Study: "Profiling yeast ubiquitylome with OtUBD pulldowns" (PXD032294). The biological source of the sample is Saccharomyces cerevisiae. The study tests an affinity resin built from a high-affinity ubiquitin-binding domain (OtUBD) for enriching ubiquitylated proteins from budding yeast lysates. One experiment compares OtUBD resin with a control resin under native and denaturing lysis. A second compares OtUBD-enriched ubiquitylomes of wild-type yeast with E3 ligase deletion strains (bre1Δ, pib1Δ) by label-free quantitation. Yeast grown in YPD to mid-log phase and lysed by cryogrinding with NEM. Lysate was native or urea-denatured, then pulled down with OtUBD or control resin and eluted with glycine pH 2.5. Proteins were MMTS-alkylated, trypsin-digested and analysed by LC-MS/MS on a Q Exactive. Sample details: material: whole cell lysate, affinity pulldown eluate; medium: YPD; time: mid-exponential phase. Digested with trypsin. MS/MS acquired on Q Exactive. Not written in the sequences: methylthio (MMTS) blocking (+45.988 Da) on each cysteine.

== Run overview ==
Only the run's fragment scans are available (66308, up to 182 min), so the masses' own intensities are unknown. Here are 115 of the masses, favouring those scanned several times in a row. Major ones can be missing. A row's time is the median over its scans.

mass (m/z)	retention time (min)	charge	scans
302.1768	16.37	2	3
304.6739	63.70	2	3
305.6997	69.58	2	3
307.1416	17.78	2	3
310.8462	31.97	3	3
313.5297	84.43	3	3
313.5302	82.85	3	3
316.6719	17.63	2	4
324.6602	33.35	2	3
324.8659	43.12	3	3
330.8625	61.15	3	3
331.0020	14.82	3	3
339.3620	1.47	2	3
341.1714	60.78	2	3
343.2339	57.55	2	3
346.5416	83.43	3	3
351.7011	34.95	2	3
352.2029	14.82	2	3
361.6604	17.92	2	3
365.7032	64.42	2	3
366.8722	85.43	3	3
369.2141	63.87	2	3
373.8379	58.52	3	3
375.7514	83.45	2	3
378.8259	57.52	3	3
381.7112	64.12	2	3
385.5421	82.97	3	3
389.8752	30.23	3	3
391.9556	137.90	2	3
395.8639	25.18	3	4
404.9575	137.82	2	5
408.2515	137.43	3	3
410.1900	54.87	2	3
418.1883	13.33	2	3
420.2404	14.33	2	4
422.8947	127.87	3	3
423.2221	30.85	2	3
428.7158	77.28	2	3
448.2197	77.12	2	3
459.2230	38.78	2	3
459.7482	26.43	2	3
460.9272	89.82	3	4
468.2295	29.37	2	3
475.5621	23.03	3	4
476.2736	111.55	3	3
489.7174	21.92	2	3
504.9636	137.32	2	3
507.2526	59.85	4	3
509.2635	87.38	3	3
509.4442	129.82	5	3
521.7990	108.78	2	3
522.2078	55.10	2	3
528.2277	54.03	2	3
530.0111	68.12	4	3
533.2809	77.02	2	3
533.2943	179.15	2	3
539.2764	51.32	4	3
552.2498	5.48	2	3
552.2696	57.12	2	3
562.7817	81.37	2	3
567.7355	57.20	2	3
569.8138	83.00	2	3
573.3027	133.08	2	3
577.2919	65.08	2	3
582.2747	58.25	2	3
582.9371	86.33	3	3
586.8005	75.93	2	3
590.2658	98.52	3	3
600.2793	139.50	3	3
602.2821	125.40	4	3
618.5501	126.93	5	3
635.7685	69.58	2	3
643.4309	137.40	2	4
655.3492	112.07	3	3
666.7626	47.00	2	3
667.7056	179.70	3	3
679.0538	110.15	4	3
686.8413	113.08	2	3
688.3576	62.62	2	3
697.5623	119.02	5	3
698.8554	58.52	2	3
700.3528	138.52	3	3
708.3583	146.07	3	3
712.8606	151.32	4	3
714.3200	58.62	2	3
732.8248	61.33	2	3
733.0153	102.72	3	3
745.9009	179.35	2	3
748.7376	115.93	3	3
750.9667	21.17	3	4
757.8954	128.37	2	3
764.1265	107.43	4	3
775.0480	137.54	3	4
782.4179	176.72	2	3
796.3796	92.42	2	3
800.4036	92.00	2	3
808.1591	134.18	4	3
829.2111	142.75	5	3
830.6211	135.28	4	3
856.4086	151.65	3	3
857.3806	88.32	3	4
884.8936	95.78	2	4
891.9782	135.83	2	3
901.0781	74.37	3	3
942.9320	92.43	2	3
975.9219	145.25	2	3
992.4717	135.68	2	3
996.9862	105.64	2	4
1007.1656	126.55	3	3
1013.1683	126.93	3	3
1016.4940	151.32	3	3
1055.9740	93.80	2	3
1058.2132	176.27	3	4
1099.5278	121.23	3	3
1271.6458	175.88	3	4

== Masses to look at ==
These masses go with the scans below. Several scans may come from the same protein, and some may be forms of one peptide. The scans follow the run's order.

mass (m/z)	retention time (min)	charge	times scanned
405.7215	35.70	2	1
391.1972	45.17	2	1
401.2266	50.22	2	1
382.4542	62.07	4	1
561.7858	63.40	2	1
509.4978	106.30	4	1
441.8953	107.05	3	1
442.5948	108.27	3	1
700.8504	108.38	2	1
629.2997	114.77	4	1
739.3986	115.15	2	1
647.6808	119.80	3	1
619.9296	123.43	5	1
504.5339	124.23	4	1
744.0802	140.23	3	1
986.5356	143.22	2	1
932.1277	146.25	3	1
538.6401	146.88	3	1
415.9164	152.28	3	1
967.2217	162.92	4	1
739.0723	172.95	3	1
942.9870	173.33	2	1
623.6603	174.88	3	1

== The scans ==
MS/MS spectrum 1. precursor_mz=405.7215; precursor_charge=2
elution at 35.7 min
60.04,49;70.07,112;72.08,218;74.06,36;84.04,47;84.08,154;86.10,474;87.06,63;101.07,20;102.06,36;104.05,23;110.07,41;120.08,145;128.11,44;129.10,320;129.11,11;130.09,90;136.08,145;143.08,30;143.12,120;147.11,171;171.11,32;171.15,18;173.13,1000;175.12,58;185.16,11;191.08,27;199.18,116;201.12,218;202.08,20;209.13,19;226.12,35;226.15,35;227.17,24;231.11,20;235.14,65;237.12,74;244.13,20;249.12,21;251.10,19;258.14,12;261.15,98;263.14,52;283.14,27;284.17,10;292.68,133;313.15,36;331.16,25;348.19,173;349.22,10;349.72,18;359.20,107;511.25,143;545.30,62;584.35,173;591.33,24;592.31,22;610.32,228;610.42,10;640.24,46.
Proposed peptides:
  SIVYSNK [confident]
Protein: Bud site selection protein 4 (BUD4, P47136)
Marked peaks: 147.11 = y1, 261.15 = y2, 348.19 = y3, 511.25 = y4, 610.32 = y5, 201.12 = b2, 129.10 = y1-H2O, 130.09 = y1-NH3, 244.13 = y2-NH3, 331.16 = y3-NH3, 592.31 = y5-H2O, 60.04 = a1, 173.13 = a2, 202.08 = int(SN), 235.14 = int(VY-CO), 251.10 = int(YS), 263.14 = int(VY), 72.08 = Imm-V, 84.08 = Imm-K-NH3, 86.10 = Imm-L/I, 87.06 = Imm-N, 136.08 = Imm-Y

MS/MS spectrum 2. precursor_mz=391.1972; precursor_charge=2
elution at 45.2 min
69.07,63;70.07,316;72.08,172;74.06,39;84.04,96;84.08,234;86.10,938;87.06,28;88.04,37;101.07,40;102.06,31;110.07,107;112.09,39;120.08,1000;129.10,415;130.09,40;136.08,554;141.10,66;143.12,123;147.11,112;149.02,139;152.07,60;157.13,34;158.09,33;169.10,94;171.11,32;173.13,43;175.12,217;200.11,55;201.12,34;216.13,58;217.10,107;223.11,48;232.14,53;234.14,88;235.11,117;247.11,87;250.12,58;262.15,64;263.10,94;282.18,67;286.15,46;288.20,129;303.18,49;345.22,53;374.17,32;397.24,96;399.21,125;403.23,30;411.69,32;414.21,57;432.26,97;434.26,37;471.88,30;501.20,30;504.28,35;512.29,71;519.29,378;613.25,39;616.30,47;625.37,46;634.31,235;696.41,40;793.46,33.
Proposed peptides: no confident match

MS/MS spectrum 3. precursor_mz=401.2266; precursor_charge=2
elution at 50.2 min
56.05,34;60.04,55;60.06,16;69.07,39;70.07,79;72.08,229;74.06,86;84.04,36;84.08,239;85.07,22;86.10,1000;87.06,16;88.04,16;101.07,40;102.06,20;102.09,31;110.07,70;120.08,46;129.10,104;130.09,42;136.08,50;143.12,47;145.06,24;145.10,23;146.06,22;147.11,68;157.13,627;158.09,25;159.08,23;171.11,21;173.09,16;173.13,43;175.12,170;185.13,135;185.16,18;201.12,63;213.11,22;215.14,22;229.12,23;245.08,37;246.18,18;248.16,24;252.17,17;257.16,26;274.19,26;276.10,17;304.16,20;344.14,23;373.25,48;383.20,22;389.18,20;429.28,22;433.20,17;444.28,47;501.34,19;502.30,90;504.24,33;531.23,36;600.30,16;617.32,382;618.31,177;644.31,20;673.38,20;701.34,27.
Proposed peptides:
  AIDEVVR [confident]
Protein: Aspartate aminotransferase, cytoplasmic (AAT2, P23542)
Marked peaks: 175.12 = y1, 274.19 = y2, 373.25 = y3, 502.30 = y4, 617.32 = y5, 185.13 = b2, 158.09 = y1-NH3, 257.16 = y2-NH3, 600.30 = y5-NH3, 157.13 = a2, 201.12 = int(ID-CO), 229.12 = int(ID), 245.08 = int(DE), 344.14 = int(DEV), 72.08 = Imm-V, 84.04 = Imm-E-H2O, 86.10 = Imm-L/I, 88.04 = Imm-D, 102.06 = Imm-E

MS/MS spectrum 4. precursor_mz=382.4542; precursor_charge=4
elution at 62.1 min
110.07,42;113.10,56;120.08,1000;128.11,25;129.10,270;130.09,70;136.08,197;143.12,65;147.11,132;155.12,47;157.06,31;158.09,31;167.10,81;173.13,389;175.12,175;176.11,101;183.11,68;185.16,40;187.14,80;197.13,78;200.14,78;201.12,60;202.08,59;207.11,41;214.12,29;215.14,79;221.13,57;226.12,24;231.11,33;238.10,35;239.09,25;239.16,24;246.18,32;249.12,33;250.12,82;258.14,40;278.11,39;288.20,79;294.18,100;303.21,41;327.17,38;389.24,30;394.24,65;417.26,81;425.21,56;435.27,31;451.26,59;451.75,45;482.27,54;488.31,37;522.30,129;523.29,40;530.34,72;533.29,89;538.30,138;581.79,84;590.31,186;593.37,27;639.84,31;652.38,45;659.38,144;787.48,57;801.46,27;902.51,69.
Proposed peptides:
  FTVNYDKEINKR [confident]
Protein: Exocyst complex component SEC10 (SEC10, Q06245)
Marked peaks: 175.12 = y1, 303.21 = y2, 417.26 = y3, 530.34 = y4, 659.38 = y5, 787.48 = y6, 394.24 = y6²⁺, 902.51 = y7, 451.75 = y7²⁺, 533.29 = y8²⁺, 590.31 = y9²⁺, 639.84 = y10²⁺, 249.12 = b2, 158.09 = y1-NH3, 581.79 = y9-NH3²⁺, 231.11 = b2-H2O, 221.13 = a2, 173.13 = int(TV-CO), 183.11 = int(TV-H2O), 201.12 = int(TV), 214.12 = int(VN), 250.12 = int(NY-CO), 258.14 = int(KE), 278.11 = int(NY), 120.08 = Imm-F, 136.08 = Imm-Y

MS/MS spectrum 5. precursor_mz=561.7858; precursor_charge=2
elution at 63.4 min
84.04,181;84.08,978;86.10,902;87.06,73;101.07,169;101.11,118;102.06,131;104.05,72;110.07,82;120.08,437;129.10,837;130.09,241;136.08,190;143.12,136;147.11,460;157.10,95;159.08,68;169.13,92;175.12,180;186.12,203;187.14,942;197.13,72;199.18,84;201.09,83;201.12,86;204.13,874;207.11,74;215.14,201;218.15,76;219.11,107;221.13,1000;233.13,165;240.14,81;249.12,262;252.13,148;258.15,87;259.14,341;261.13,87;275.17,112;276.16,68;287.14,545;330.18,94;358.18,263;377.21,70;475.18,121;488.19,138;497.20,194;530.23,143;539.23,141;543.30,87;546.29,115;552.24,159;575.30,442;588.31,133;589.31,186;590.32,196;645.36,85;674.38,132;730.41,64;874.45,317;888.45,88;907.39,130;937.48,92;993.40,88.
Proposed peptides:
  TFAEVPTTEK [confident]
Protein: General transcription and DNA repair factor IIH subunit SSL1 (SSL1, Q04673)
Marked peaks: 147.11 = y1, 276.16 = y2, 377.21 = y3, 575.30 = y5, 674.38 = y6, 874.45 = y8, 249.12 = b2, 129.10 = y1-H2O, 130.09 = y1-NH3, 258.15 = y2-H2O, 221.13 = a2, 84.04 = Imm-E-H2O, 84.08 = Imm-K-NH3, 101.11 = Imm-K, 102.06 = Imm-E, 120.08 = Imm-F

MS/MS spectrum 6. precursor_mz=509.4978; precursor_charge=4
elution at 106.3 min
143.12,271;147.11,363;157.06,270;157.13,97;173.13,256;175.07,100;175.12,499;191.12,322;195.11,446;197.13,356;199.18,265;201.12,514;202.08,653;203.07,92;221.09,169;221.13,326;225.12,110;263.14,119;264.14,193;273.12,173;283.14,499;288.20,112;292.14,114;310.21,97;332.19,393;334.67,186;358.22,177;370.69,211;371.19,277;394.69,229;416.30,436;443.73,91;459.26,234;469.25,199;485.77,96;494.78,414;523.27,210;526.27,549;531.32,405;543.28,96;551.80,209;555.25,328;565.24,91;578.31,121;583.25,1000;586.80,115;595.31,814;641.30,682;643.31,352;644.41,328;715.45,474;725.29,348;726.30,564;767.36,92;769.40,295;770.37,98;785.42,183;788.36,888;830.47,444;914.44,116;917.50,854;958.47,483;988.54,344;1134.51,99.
Proposed peptides:
  SDKDHIAFYGIFDGHGGAK [confident]
Protein: Protein phosphatase 2C homolog 2 (PTC2, P39966)
Marked peaks: 147.11 = y1, 332.19 = y4, 469.25 = y5, 526.27 = y6, 641.30 = y7, 788.36 = y8, 394.69 = y8²⁺, 958.47 = y10, 203.07 = b2, 583.25 = b5, 767.36 = b7, 914.44 = b8, 1134.51 = b10, 201.12 = y2-NH3, 770.37 = y8-H2O, 565.24 = b5-H2O, 175.07 = a2, 555.25 = a5

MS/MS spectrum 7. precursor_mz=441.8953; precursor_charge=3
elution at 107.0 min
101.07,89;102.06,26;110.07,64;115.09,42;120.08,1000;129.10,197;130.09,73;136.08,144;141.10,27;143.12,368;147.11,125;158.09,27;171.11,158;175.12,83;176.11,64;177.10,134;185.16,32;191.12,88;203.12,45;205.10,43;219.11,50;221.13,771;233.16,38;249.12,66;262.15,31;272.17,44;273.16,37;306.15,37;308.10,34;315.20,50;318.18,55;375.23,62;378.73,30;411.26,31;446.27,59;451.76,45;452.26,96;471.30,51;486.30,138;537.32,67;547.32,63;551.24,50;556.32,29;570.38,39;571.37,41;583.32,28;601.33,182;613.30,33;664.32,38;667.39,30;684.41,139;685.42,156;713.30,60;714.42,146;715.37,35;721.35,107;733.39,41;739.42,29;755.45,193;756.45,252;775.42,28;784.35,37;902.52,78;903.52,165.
Proposed peptides:
  AAFMAVGETALSR [confident]
Protein: Sideroflexin FSF1 (FSF1, Q12029)
Marked peaks: 175.12 = y1, 262.15 = y2, 375.23 = y3, 446.27 = y4, 547.32 = y5, 733.39 = y7, 158.09 = y1-NH3, 715.37 = y7-H2O, 115.09 = a2, 102.06 = Imm-E, 120.08 = Imm-F

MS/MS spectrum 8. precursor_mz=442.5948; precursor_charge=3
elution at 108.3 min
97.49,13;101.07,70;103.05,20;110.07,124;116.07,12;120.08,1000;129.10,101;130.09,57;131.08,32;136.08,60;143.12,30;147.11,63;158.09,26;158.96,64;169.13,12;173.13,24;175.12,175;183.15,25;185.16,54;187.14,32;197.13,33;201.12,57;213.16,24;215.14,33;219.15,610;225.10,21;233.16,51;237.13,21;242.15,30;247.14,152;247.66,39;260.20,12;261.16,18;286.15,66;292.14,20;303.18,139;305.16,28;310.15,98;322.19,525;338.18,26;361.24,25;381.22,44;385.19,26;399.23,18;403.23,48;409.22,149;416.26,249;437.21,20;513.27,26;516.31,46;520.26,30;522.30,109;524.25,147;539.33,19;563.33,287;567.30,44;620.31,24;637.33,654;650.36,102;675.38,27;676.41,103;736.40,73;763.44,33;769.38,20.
Proposed peptides:
  ATHVIQLFIQR [confident]
Protein: Exocyst complex component SEC10 (SEC10, Q06245)
Marked peaks: 175.12 = y1, 303.18 = y2, 416.26 = y3, 563.33 = y4, 676.41 = y5, 310.15 = b3, 409.22 = b4, 522.30 = b5, 650.36 = b6, 763.44 = b7, 158.09 = y1-NH3, 286.15 = y2-NH3, 399.23 = y3-NH3, 292.14 = b3-H2O, 381.22 = a4, 185.16 = int(VI-CO), 213.16 = int(VI), 233.16 = int(LF-CO), 237.13 = int(HV), 242.15 = int(IQ), 261.16 = int(LF), 338.18 = int(THV), 101.07 = Imm-Q, 110.07 = Imm-H, 120.08 = Imm-F

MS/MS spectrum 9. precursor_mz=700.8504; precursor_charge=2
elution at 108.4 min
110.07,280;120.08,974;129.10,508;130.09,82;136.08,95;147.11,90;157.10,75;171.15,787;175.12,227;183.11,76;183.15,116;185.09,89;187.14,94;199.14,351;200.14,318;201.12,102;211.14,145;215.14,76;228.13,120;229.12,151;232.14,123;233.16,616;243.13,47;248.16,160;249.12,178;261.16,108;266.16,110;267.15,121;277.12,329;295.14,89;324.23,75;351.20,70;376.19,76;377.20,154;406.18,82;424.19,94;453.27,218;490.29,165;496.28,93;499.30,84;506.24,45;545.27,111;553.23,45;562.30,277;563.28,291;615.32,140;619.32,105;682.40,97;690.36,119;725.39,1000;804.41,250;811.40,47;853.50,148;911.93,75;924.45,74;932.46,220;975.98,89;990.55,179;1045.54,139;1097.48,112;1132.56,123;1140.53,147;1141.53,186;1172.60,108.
Proposed peptides:
  GNPSLQNALEMAR [fairly confident]
Protein: General transcription and DNA repair factor IIH subunit SSL1 (SSL1, Q04673)
Marked peaks: 175.12 = y1, 377.20 = y3, 506.24 = y4, 619.32 = y5, 690.36 = y6, 804.41 = y7, 932.46 = y8, 1045.54 = y9, 1132.56 = y10, 615.32 = y11²⁺

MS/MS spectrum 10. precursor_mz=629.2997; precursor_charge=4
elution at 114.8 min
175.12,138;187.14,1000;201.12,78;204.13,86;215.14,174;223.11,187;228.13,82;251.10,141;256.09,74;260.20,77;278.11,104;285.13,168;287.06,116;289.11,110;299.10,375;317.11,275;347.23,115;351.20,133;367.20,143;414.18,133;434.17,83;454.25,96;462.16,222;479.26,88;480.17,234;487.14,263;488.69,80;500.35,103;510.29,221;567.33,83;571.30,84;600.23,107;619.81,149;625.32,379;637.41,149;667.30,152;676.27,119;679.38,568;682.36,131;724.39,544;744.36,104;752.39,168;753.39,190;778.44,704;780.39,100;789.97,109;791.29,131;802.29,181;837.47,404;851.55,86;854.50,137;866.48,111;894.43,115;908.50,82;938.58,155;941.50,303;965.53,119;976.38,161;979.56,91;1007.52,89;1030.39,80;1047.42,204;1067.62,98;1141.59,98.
Proposed peptides:
  HCAEISDPTM[Oxidation]LLTTEKDLAHAR [fairly confident]
Protein: Sideroflexin FSF1 (FSF1, Q12029)
Marked peaks: 175.12 = y1, 454.25 = y4, 567.33 = y5, 682.36 = y6, 1141.59 = y10, 571.30 = y10²⁺, 287.06 = b2, 487.14 = b4, 600.23 = b5, 802.29 = b7

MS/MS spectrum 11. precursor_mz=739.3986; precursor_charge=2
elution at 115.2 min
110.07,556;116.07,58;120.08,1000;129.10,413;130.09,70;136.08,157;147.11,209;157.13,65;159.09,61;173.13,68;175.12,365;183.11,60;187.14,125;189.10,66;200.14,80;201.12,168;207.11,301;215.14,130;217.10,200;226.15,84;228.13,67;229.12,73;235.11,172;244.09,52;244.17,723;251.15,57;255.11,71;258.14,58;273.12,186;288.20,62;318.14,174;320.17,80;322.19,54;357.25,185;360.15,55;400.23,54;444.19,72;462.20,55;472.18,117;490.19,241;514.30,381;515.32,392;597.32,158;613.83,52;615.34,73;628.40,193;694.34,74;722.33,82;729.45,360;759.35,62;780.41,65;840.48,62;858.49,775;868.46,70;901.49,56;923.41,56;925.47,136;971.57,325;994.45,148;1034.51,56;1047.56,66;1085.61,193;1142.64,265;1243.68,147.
Proposed peptides:
  FSTGNIETLGTLPK [confident]
Protein: A-factor-processing enzyme (STE23, Q06010)
Marked peaks: 147.11 = y1, 244.17 = y2, 357.25 = y3, 515.32 = y5, 628.40 = y6, 729.45 = y7, 858.49 = y8, 971.57 = y9, 1085.61 = y10, 1142.64 = y11, 1243.68 = y12, 235.11 = b2, 129.10 = y1-H2O, 130.09 = y1-NH3, 226.15 = y2-H2O, 840.48 = y8-H2O, 613.83 = y12-NH3²⁺, 217.10 = b2-H2O, 318.14 = b3-H2O, 490.19 = b5-NH3, 207.11 = a2, 187.14 = int(TL-CO), 200.14 = int(NI-CO), 215.14 = int(TL), 228.13 = int(NI), 255.11 = int(TGN-H2O), 273.12 = int(TGN), 120.08 = Imm-F

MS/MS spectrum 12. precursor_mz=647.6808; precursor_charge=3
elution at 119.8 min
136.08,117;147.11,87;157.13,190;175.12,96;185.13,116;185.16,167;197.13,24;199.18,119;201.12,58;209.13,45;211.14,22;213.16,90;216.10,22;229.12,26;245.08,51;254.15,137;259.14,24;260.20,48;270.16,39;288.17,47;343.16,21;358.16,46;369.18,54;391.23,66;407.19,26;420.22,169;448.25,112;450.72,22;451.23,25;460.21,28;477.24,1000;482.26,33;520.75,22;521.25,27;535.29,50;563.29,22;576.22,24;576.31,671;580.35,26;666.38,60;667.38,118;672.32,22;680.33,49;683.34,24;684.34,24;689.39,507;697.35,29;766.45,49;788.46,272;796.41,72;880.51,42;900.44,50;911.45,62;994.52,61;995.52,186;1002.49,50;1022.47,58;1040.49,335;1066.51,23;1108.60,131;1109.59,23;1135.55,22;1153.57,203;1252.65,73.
Proposed peptides: no peptide assigned

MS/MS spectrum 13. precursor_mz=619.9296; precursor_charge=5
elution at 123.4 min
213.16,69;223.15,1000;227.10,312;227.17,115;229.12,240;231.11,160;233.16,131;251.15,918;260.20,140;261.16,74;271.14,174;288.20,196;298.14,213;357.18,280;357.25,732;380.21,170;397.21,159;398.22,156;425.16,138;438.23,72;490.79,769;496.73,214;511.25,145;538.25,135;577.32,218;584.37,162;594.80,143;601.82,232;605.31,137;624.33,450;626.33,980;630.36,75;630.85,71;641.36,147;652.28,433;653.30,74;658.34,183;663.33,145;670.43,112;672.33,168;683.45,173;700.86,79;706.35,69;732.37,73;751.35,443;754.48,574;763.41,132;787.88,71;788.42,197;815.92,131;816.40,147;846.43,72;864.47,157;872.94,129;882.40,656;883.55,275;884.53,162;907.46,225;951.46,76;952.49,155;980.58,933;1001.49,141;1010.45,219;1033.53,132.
Proposed peptides:
  HIFLDVRPSHHYEISHFPEAVNIPIK [fairly confident]
Protein: Adenylyltransferase and sulfurtransferase UBA4 (UBA4, P38820)
Marked peaks: 260.20 = y2, 357.25 = y3, 584.37 = y5, 683.45 = y6, 754.48 = y7, 980.58 = y9, 490.79 = y9²⁺, 251.15 = b2, 398.22 = b3, 626.33 = b5, 601.82 = b10²⁺, 816.40 = b13²⁺, 872.94 = b14²⁺, 624.33 = y11-NH3²⁺, 788.42 = y14-H2O²⁺, 380.21 = b3-H2O, 864.47 = b7-NH3, 907.46 = b15-H2O²⁺, 223.15 = a2, 227.10 = int(PE), 229.12 = int(LD), 233.16 = int(IF-CO), 261.16 = int(IF), 298.14 = int(PEA), 397.21 = int(PEAV), 511.25 = int(PEAVN)

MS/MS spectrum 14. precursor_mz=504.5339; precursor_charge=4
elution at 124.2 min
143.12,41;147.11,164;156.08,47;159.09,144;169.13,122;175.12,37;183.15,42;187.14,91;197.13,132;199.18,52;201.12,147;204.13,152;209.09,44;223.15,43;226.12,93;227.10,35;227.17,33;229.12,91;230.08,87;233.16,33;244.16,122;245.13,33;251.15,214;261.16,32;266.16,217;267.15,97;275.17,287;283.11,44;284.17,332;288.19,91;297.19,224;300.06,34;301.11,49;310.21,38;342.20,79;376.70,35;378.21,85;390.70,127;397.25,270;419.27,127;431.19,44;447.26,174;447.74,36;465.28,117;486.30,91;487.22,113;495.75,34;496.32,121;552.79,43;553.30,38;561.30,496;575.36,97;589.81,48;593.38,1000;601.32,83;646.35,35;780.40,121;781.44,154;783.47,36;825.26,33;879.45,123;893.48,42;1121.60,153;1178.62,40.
Proposed peptides:
  NKETHGLILDIGMPVLHK [confident]
Protein: Glutamine-dependent NAD(+) synthetase (QNS1, P38795)
Marked peaks: 147.11 = y1, 284.17 = y2, 397.25 = y3, 496.32 = y4, 593.38 = y5, 297.19 = y5²⁺, 781.44 = y7, 780.40 = b7, 390.70 = b7²⁺, 893.48 = b8, 1121.60 = b10, 561.30 = b10²⁺, 646.35 = b12²⁺, 266.16 = y2-H2O, 226.12 = b2-NH3, 552.79 = b10-NH3²⁺, 169.13 = int(PV-CO), 197.13 = int(PV), 199.18 = int(LI-CO), 201.12 = int(LD-CO), 223.15 = int(LH-CO), 227.17 = int(LI), 229.12 = int(LD), 251.15 = int(LH), 310.21 = int(PVL), 342.20 = int(ILD)

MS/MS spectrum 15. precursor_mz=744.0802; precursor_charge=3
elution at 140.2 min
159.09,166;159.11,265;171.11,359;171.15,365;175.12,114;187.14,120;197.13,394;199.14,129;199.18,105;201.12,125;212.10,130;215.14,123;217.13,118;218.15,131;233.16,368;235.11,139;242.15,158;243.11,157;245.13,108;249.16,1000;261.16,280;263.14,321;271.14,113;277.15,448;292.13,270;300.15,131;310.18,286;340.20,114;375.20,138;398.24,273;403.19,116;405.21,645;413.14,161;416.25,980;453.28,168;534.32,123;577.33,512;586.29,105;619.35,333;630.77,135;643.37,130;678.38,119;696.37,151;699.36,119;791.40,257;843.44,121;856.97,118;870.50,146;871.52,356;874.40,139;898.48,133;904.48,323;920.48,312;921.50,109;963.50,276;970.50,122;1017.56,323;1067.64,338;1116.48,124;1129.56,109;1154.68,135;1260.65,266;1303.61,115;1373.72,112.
Proposed peptides:
  LYQLPNKLNEFNINIPTAK [confident]
Protein: ATP-dependent RNA helicase DBP6 (DBP6, P53734)
Marked peaks: 218.15 = y2, 416.25 = y4, 643.37 = y6, 870.50 = y8, 1017.56 = y9, 1260.65 = y11, 1373.72 = y12, 856.97 = y15²⁺, 277.15 = b2, 405.21 = b3, 201.12 = y2-NH3, 398.24 = y4-H2O, 678.38 = y12-H2O²⁺, 249.16 = a2, 340.20 = int(PNK), 375.20 = int(FNI), 453.28 = int(LPNK), 696.37 = int(PNKLNE)

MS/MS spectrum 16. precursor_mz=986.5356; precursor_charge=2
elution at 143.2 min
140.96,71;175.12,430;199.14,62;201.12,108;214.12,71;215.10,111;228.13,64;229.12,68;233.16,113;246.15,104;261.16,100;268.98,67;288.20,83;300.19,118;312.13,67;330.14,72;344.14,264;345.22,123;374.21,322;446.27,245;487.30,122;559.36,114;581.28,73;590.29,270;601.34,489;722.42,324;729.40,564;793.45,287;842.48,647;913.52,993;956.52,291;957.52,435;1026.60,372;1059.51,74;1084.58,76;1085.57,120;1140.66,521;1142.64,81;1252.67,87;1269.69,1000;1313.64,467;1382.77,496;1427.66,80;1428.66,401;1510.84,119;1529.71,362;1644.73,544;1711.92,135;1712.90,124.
Proposed peptides:
  IFGGSQIENLALQNIQAR [confident]
Protein: Glutamine-dependent NAD(+) synthetase (QNS1, P38795)
Marked peaks: 175.12 = y1, 246.15 = y2, 374.21 = y3, 487.30 = y4, 601.34 = y5, 729.40 = y6, 842.48 = y7, 913.52 = y8, 1026.60 = y9, 1140.66 = y10, 1269.69 = y11, 1382.77 = y12, 1510.84 = y13, 1711.92 = y16, 261.16 = b2, 590.29 = b6, 1252.67 = y11-NH3, 233.16 = a2, 228.13 = int(NL), 330.14 = int(GGSQ)

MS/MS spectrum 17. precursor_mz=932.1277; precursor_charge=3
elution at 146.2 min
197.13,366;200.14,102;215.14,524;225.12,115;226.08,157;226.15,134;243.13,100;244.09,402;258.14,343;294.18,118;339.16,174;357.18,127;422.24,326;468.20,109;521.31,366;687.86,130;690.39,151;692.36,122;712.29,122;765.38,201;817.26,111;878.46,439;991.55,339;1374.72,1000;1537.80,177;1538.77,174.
Proposed peptides:
  ELNENELDTAKYPTGQLIEDVGAFK [fairly confident]
Protein: A-factor-processing enzyme (STE23, Q06010)
Marked peaks: 294.18 = y2, 422.24 = y4, 521.31 = y5, 765.38 = y7, 878.46 = y8, 991.55 = y9, 1374.72 = y13, 687.86 = y13²⁺, 1537.80 = y14, 243.13 = b2, 357.18 = b3, 225.12 = b2-H2O, 339.16 = b3-H2O, 468.20 = b4-H2O, 215.14 = a2, 200.14 = int(AK), 226.08 = int(NE-H2O), 244.09 = int(NE)

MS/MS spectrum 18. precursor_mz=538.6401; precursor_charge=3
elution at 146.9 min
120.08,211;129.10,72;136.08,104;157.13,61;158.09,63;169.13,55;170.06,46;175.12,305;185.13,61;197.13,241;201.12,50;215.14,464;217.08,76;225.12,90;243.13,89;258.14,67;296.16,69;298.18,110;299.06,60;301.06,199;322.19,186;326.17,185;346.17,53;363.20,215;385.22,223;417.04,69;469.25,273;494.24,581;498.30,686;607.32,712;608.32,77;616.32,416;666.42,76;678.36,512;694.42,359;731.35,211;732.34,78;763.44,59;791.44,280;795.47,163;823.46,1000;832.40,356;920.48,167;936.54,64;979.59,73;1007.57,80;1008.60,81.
Proposed peptides:
  RIDIPVELALMTSR [confident]
Protein: Glutamine-dependent NAD(+) synthetase (QNS1, P38795)
Marked peaks: 175.12 = y1, 363.20 = y3, 494.24 = y4, 607.32 = y5, 678.36 = y6, 791.44 = y7, 920.48 = y8, 385.22 = b3, 498.30 = b4, 298.18 = b5²⁺, 694.42 = b6, 823.46 = b7, 936.54 = b8, 1007.57 = b9, 158.09 = y1-NH3, 346.17 = y3-NH3, 666.42 = a6, 795.47 = a7, 979.59 = a9, 157.13 = int(LA-CO), 169.13 = int(PV-CO), 185.13 = int(LA), 197.13 = int(PV), 215.14 = int(EL-CO), 225.12 = int(EL-H2O), 243.13 = int(EL), 326.17 = int(DIP)

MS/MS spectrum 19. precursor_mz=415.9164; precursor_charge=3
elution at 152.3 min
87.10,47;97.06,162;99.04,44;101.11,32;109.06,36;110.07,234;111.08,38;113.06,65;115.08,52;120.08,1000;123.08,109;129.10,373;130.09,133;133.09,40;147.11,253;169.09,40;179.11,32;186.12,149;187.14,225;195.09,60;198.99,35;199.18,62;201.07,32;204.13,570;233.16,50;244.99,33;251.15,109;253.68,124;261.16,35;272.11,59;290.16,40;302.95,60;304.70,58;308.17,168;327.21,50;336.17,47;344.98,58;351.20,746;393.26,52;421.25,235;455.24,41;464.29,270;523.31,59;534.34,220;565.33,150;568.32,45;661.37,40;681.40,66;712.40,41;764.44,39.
Proposed peptides:
  ILHGLFTLFGK [confident]
Protein: Exocyst complex component SEC10 (SEC10, Q06245)
Marked peaks: 147.11 = y1, 204.13 = y2, 351.20 = y3, 464.29 = y4, 565.33 = y5, 712.40 = y6, 421.25 = b4, 534.34 = b5, 681.40 = b6, 129.10 = y1-H2O, 130.09 = y1-NH3, 186.12 = y2-H2O, 764.44 = b7-H2O, 199.18 = a2, 393.26 = a4, 195.09 = int(HG), 233.16 = int(LF-CO), 251.15 = int(LH), 261.16 = int(LF), 308.17 = int(LHG), 455.24 = int(HGLF), 101.11 = Imm-K, 110.07 = Imm-H, 120.08 = Imm-F

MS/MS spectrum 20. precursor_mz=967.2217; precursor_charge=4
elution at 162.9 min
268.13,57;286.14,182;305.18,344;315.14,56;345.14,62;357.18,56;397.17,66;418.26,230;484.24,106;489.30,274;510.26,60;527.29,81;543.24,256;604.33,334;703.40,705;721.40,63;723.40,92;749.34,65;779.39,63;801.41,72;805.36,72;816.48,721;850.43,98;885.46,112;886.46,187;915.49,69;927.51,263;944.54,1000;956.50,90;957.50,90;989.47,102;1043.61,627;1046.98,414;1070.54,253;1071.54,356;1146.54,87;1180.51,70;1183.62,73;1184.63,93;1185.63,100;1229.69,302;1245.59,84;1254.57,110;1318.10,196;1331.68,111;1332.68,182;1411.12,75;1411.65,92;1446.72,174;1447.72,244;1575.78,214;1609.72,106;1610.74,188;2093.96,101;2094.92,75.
Proposed peptides:
  APEGSIFVLHSCAHNPTGLDPTSEQWVQIVDAIASK with an M+2 precursor [fairly confident]
Protein: Aspartate aminotransferase, cytoplasmic (AAT2, P23542)
Marked peaks: 305.18 = y3, 418.26 = y4, 489.30 = y5, 604.33 = y6, 703.40 = y7, 816.48 = y8, 944.54 = y9, 1043.61 = y10, 1229.69 = y11, 886.46 = y16²⁺, 801.41 = b8, 1609.72 = b15, 805.36 = b15²⁺, 989.47 = b19²⁺, 1046.98 = b20²⁺, 1318.10 = b25²⁺, 927.51 = y9-NH3, 1070.54 = y20-H2O²⁺, 286.14 = int(GLD), 315.14 = int(QW), 345.14 = int(SEQ), 484.24 = int(PEGSI), 543.24 = int(PTSEQ), 1610.74 = b15 iso1

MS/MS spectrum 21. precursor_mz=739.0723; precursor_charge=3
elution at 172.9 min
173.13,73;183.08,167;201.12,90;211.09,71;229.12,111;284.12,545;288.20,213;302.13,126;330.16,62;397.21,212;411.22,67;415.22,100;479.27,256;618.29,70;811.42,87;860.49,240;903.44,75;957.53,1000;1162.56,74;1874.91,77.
Proposed peptides:
  [Acetyl]-SATLFNNIELLPPDALFGIK [fairly confident]
Protein: Aspartate aminotransferase, cytoplasmic (AAT2, P23542)
Marked peaks: 860.49 = y8, 957.53 = y9, 479.27 = y9²⁺, 302.13 = b3, 415.22 = b4, 903.44 = b8, 183.08 = b2-H2O, 284.12 = b3-H2O, 397.21 = b4-H2O

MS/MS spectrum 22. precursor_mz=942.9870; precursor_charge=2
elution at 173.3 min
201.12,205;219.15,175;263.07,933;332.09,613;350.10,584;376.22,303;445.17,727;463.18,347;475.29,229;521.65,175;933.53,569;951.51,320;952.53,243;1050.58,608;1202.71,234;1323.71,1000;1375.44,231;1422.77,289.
Proposed peptides:
  M[Oxidation]DSLVSSVVSLFEVATGK [fairly confident]
Protein: Glutamine-dependent NAD(+) synthetase (QNS1, P38795)
Marked peaks: 376.22 = y4, 475.29 = y5, 951.51 = y9, 1050.58 = y10, 1323.71 = y13, 1422.77 = y14, 263.07 = b2, 350.10 = b3, 463.18 = b4, 332.09 = b3-H2O, 445.17 = b4-H2O, 201.12 = int(SL)

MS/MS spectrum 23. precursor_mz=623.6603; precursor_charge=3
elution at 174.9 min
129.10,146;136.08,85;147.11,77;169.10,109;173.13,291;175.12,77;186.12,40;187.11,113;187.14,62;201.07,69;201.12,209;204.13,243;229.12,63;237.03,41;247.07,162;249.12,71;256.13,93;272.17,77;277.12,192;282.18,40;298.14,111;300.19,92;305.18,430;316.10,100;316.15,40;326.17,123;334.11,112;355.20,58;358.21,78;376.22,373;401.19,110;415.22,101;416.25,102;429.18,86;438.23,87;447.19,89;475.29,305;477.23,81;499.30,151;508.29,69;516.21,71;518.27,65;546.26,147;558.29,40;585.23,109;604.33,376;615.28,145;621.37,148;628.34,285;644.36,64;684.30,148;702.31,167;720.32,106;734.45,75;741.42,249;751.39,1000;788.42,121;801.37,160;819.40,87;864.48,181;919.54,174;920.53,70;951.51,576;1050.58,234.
Against scan 22, the neutral mass is about 16.00 Da lighter. Recurring here: scan 22's y4, y5, y9 and y10. Shifted by that mass: that scan's b2 to 247.07, b3 to 334.11, b4 to 447.19.
Proposed peptides:
  MDSLVSSVVSLFEVATGK [confident]
Protein: Glutamine-dependent NAD(+) synthetase (QNS1, P38795)
Marked peaks: 147.11 = y1, 204.13 = y2, 305.18 = y3, 376.22 = y4, 475.29 = y5, 604.33 = y6, 751.39 = y7, 864.48 = y8, 951.51 = y9, 1050.58 = y10, 247.07 = b2, 334.11 = b3, 447.19 = b4, 546.26 = b5, 720.32 = b7, 819.40 = b8, 129.10 = y1-H2O, 186.12 = y2-H2O, 187.11 = y2-NH3, 358.21 = y4-H2O, 316.10 = b3-H2O, 429.18 = b4-H2O, 615.28 = b6-H2O, 702.31 = b7-H2O, 801.37 = b8-H2O, 518.27 = a5, 173.13 = int(SL-CO), 201.12 = int(SL), 229.12 = int(EV), 249.12 = int(FE-CO), 277.12 = int(FE), 282.18 = int(SLV-H2O), 298.14 = int(DSL-H2O), 300.19 = int(SLV), 316.15 = int(DSL), 415.22 = int(DSLV), 477.23 = int(SLFE)

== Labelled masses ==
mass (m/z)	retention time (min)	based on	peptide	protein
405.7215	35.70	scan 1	SIVYSNK	BUD4
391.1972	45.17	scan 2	not assigned	-
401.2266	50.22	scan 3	AIDEVVR	AAT2
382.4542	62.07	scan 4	FTVNYDKEINKR	SEC10
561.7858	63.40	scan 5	TFAEVPTTEK	SSL1
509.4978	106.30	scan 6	SDKDHIAFYGIFDGHGGAK	PTC2
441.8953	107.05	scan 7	AAFMAVGETALSR	FSF1
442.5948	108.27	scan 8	ATHVIQLFIQR	SEC10
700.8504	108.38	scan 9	GNPSLQNALEMAR	SSL1
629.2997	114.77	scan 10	HCAEISDPTM[Oxidation]LLTTEKDLAHAR	FSF1
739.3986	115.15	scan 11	FSTGNIETLGTLPK	STE23
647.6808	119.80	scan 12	not assigned	-
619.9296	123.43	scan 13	HIFLDVRPSHHYEISHFPEAVNIPIK	UBA4
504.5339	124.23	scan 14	NKETHGLILDIGMPVLHK	QNS1
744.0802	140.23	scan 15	LYQLPNKLNEFNINIPTAK	DBP6
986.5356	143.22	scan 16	IFGGSQIENLALQNIQAR	QNS1
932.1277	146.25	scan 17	ELNENELDTAKYPTGQLIEDVGAFK	STE23
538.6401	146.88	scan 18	RIDIPVELALMTSR	QNS1
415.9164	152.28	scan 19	ILHGLFTLFGK	SEC10
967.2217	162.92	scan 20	APEGSIFVLHSCAHNPTGLDPTSEQWVQIVDAIASK with an M+2 precursor	AAT2
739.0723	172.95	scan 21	[Acetyl]-SATLFNNIELLPPDALFGIK	AAT2
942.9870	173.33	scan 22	M[Oxidation]DSLVSSVVSLFEVATGK	QNS1
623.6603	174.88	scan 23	MDSLVSSVVSLFEVATGK	QNS1

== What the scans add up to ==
- Scans 3, 20 and 21: 3 peptides of Aspartate aminotransferase, cytoplasmic (AAT2, P23542). These scans cover residues 2-21, 174-209 and 404-410 of its 418 residues.
- Scans 4, 8 and 19: 3 peptides of Exocyst complex component SEC10 (SEC10, Q06245). These scans cover residues 344-354, 382-392 and 454-465 of its 871 residues.
- Scans 5 and 9: 2 peptides of General transcription and DNA repair factor IIH subunit SSL1 (SSL1, Q04673). These scans cover residues 206-218 and 388-397 of its 461 residues.
- Scans 7 and 10: 2 peptides of Sideroflexin FSF1 (FSF1, Q12029). These scans cover residues 27-48 and 226-238 of its 327 residues.
- Scans 11 and 17: 2 peptides of A-factor-processing enzyme (STE23, Q06010). These scans cover residues 228-241 and 973-997 of its 1027 residues.
- Scans 14, 16, 18, 22 and 23: 4 peptides of Glutamine-dependent NAD(+) synthetase (QNS1, P38795). These scans cover residues 76-93, 301-314, 452-469 and 475-492 of its 714 residues.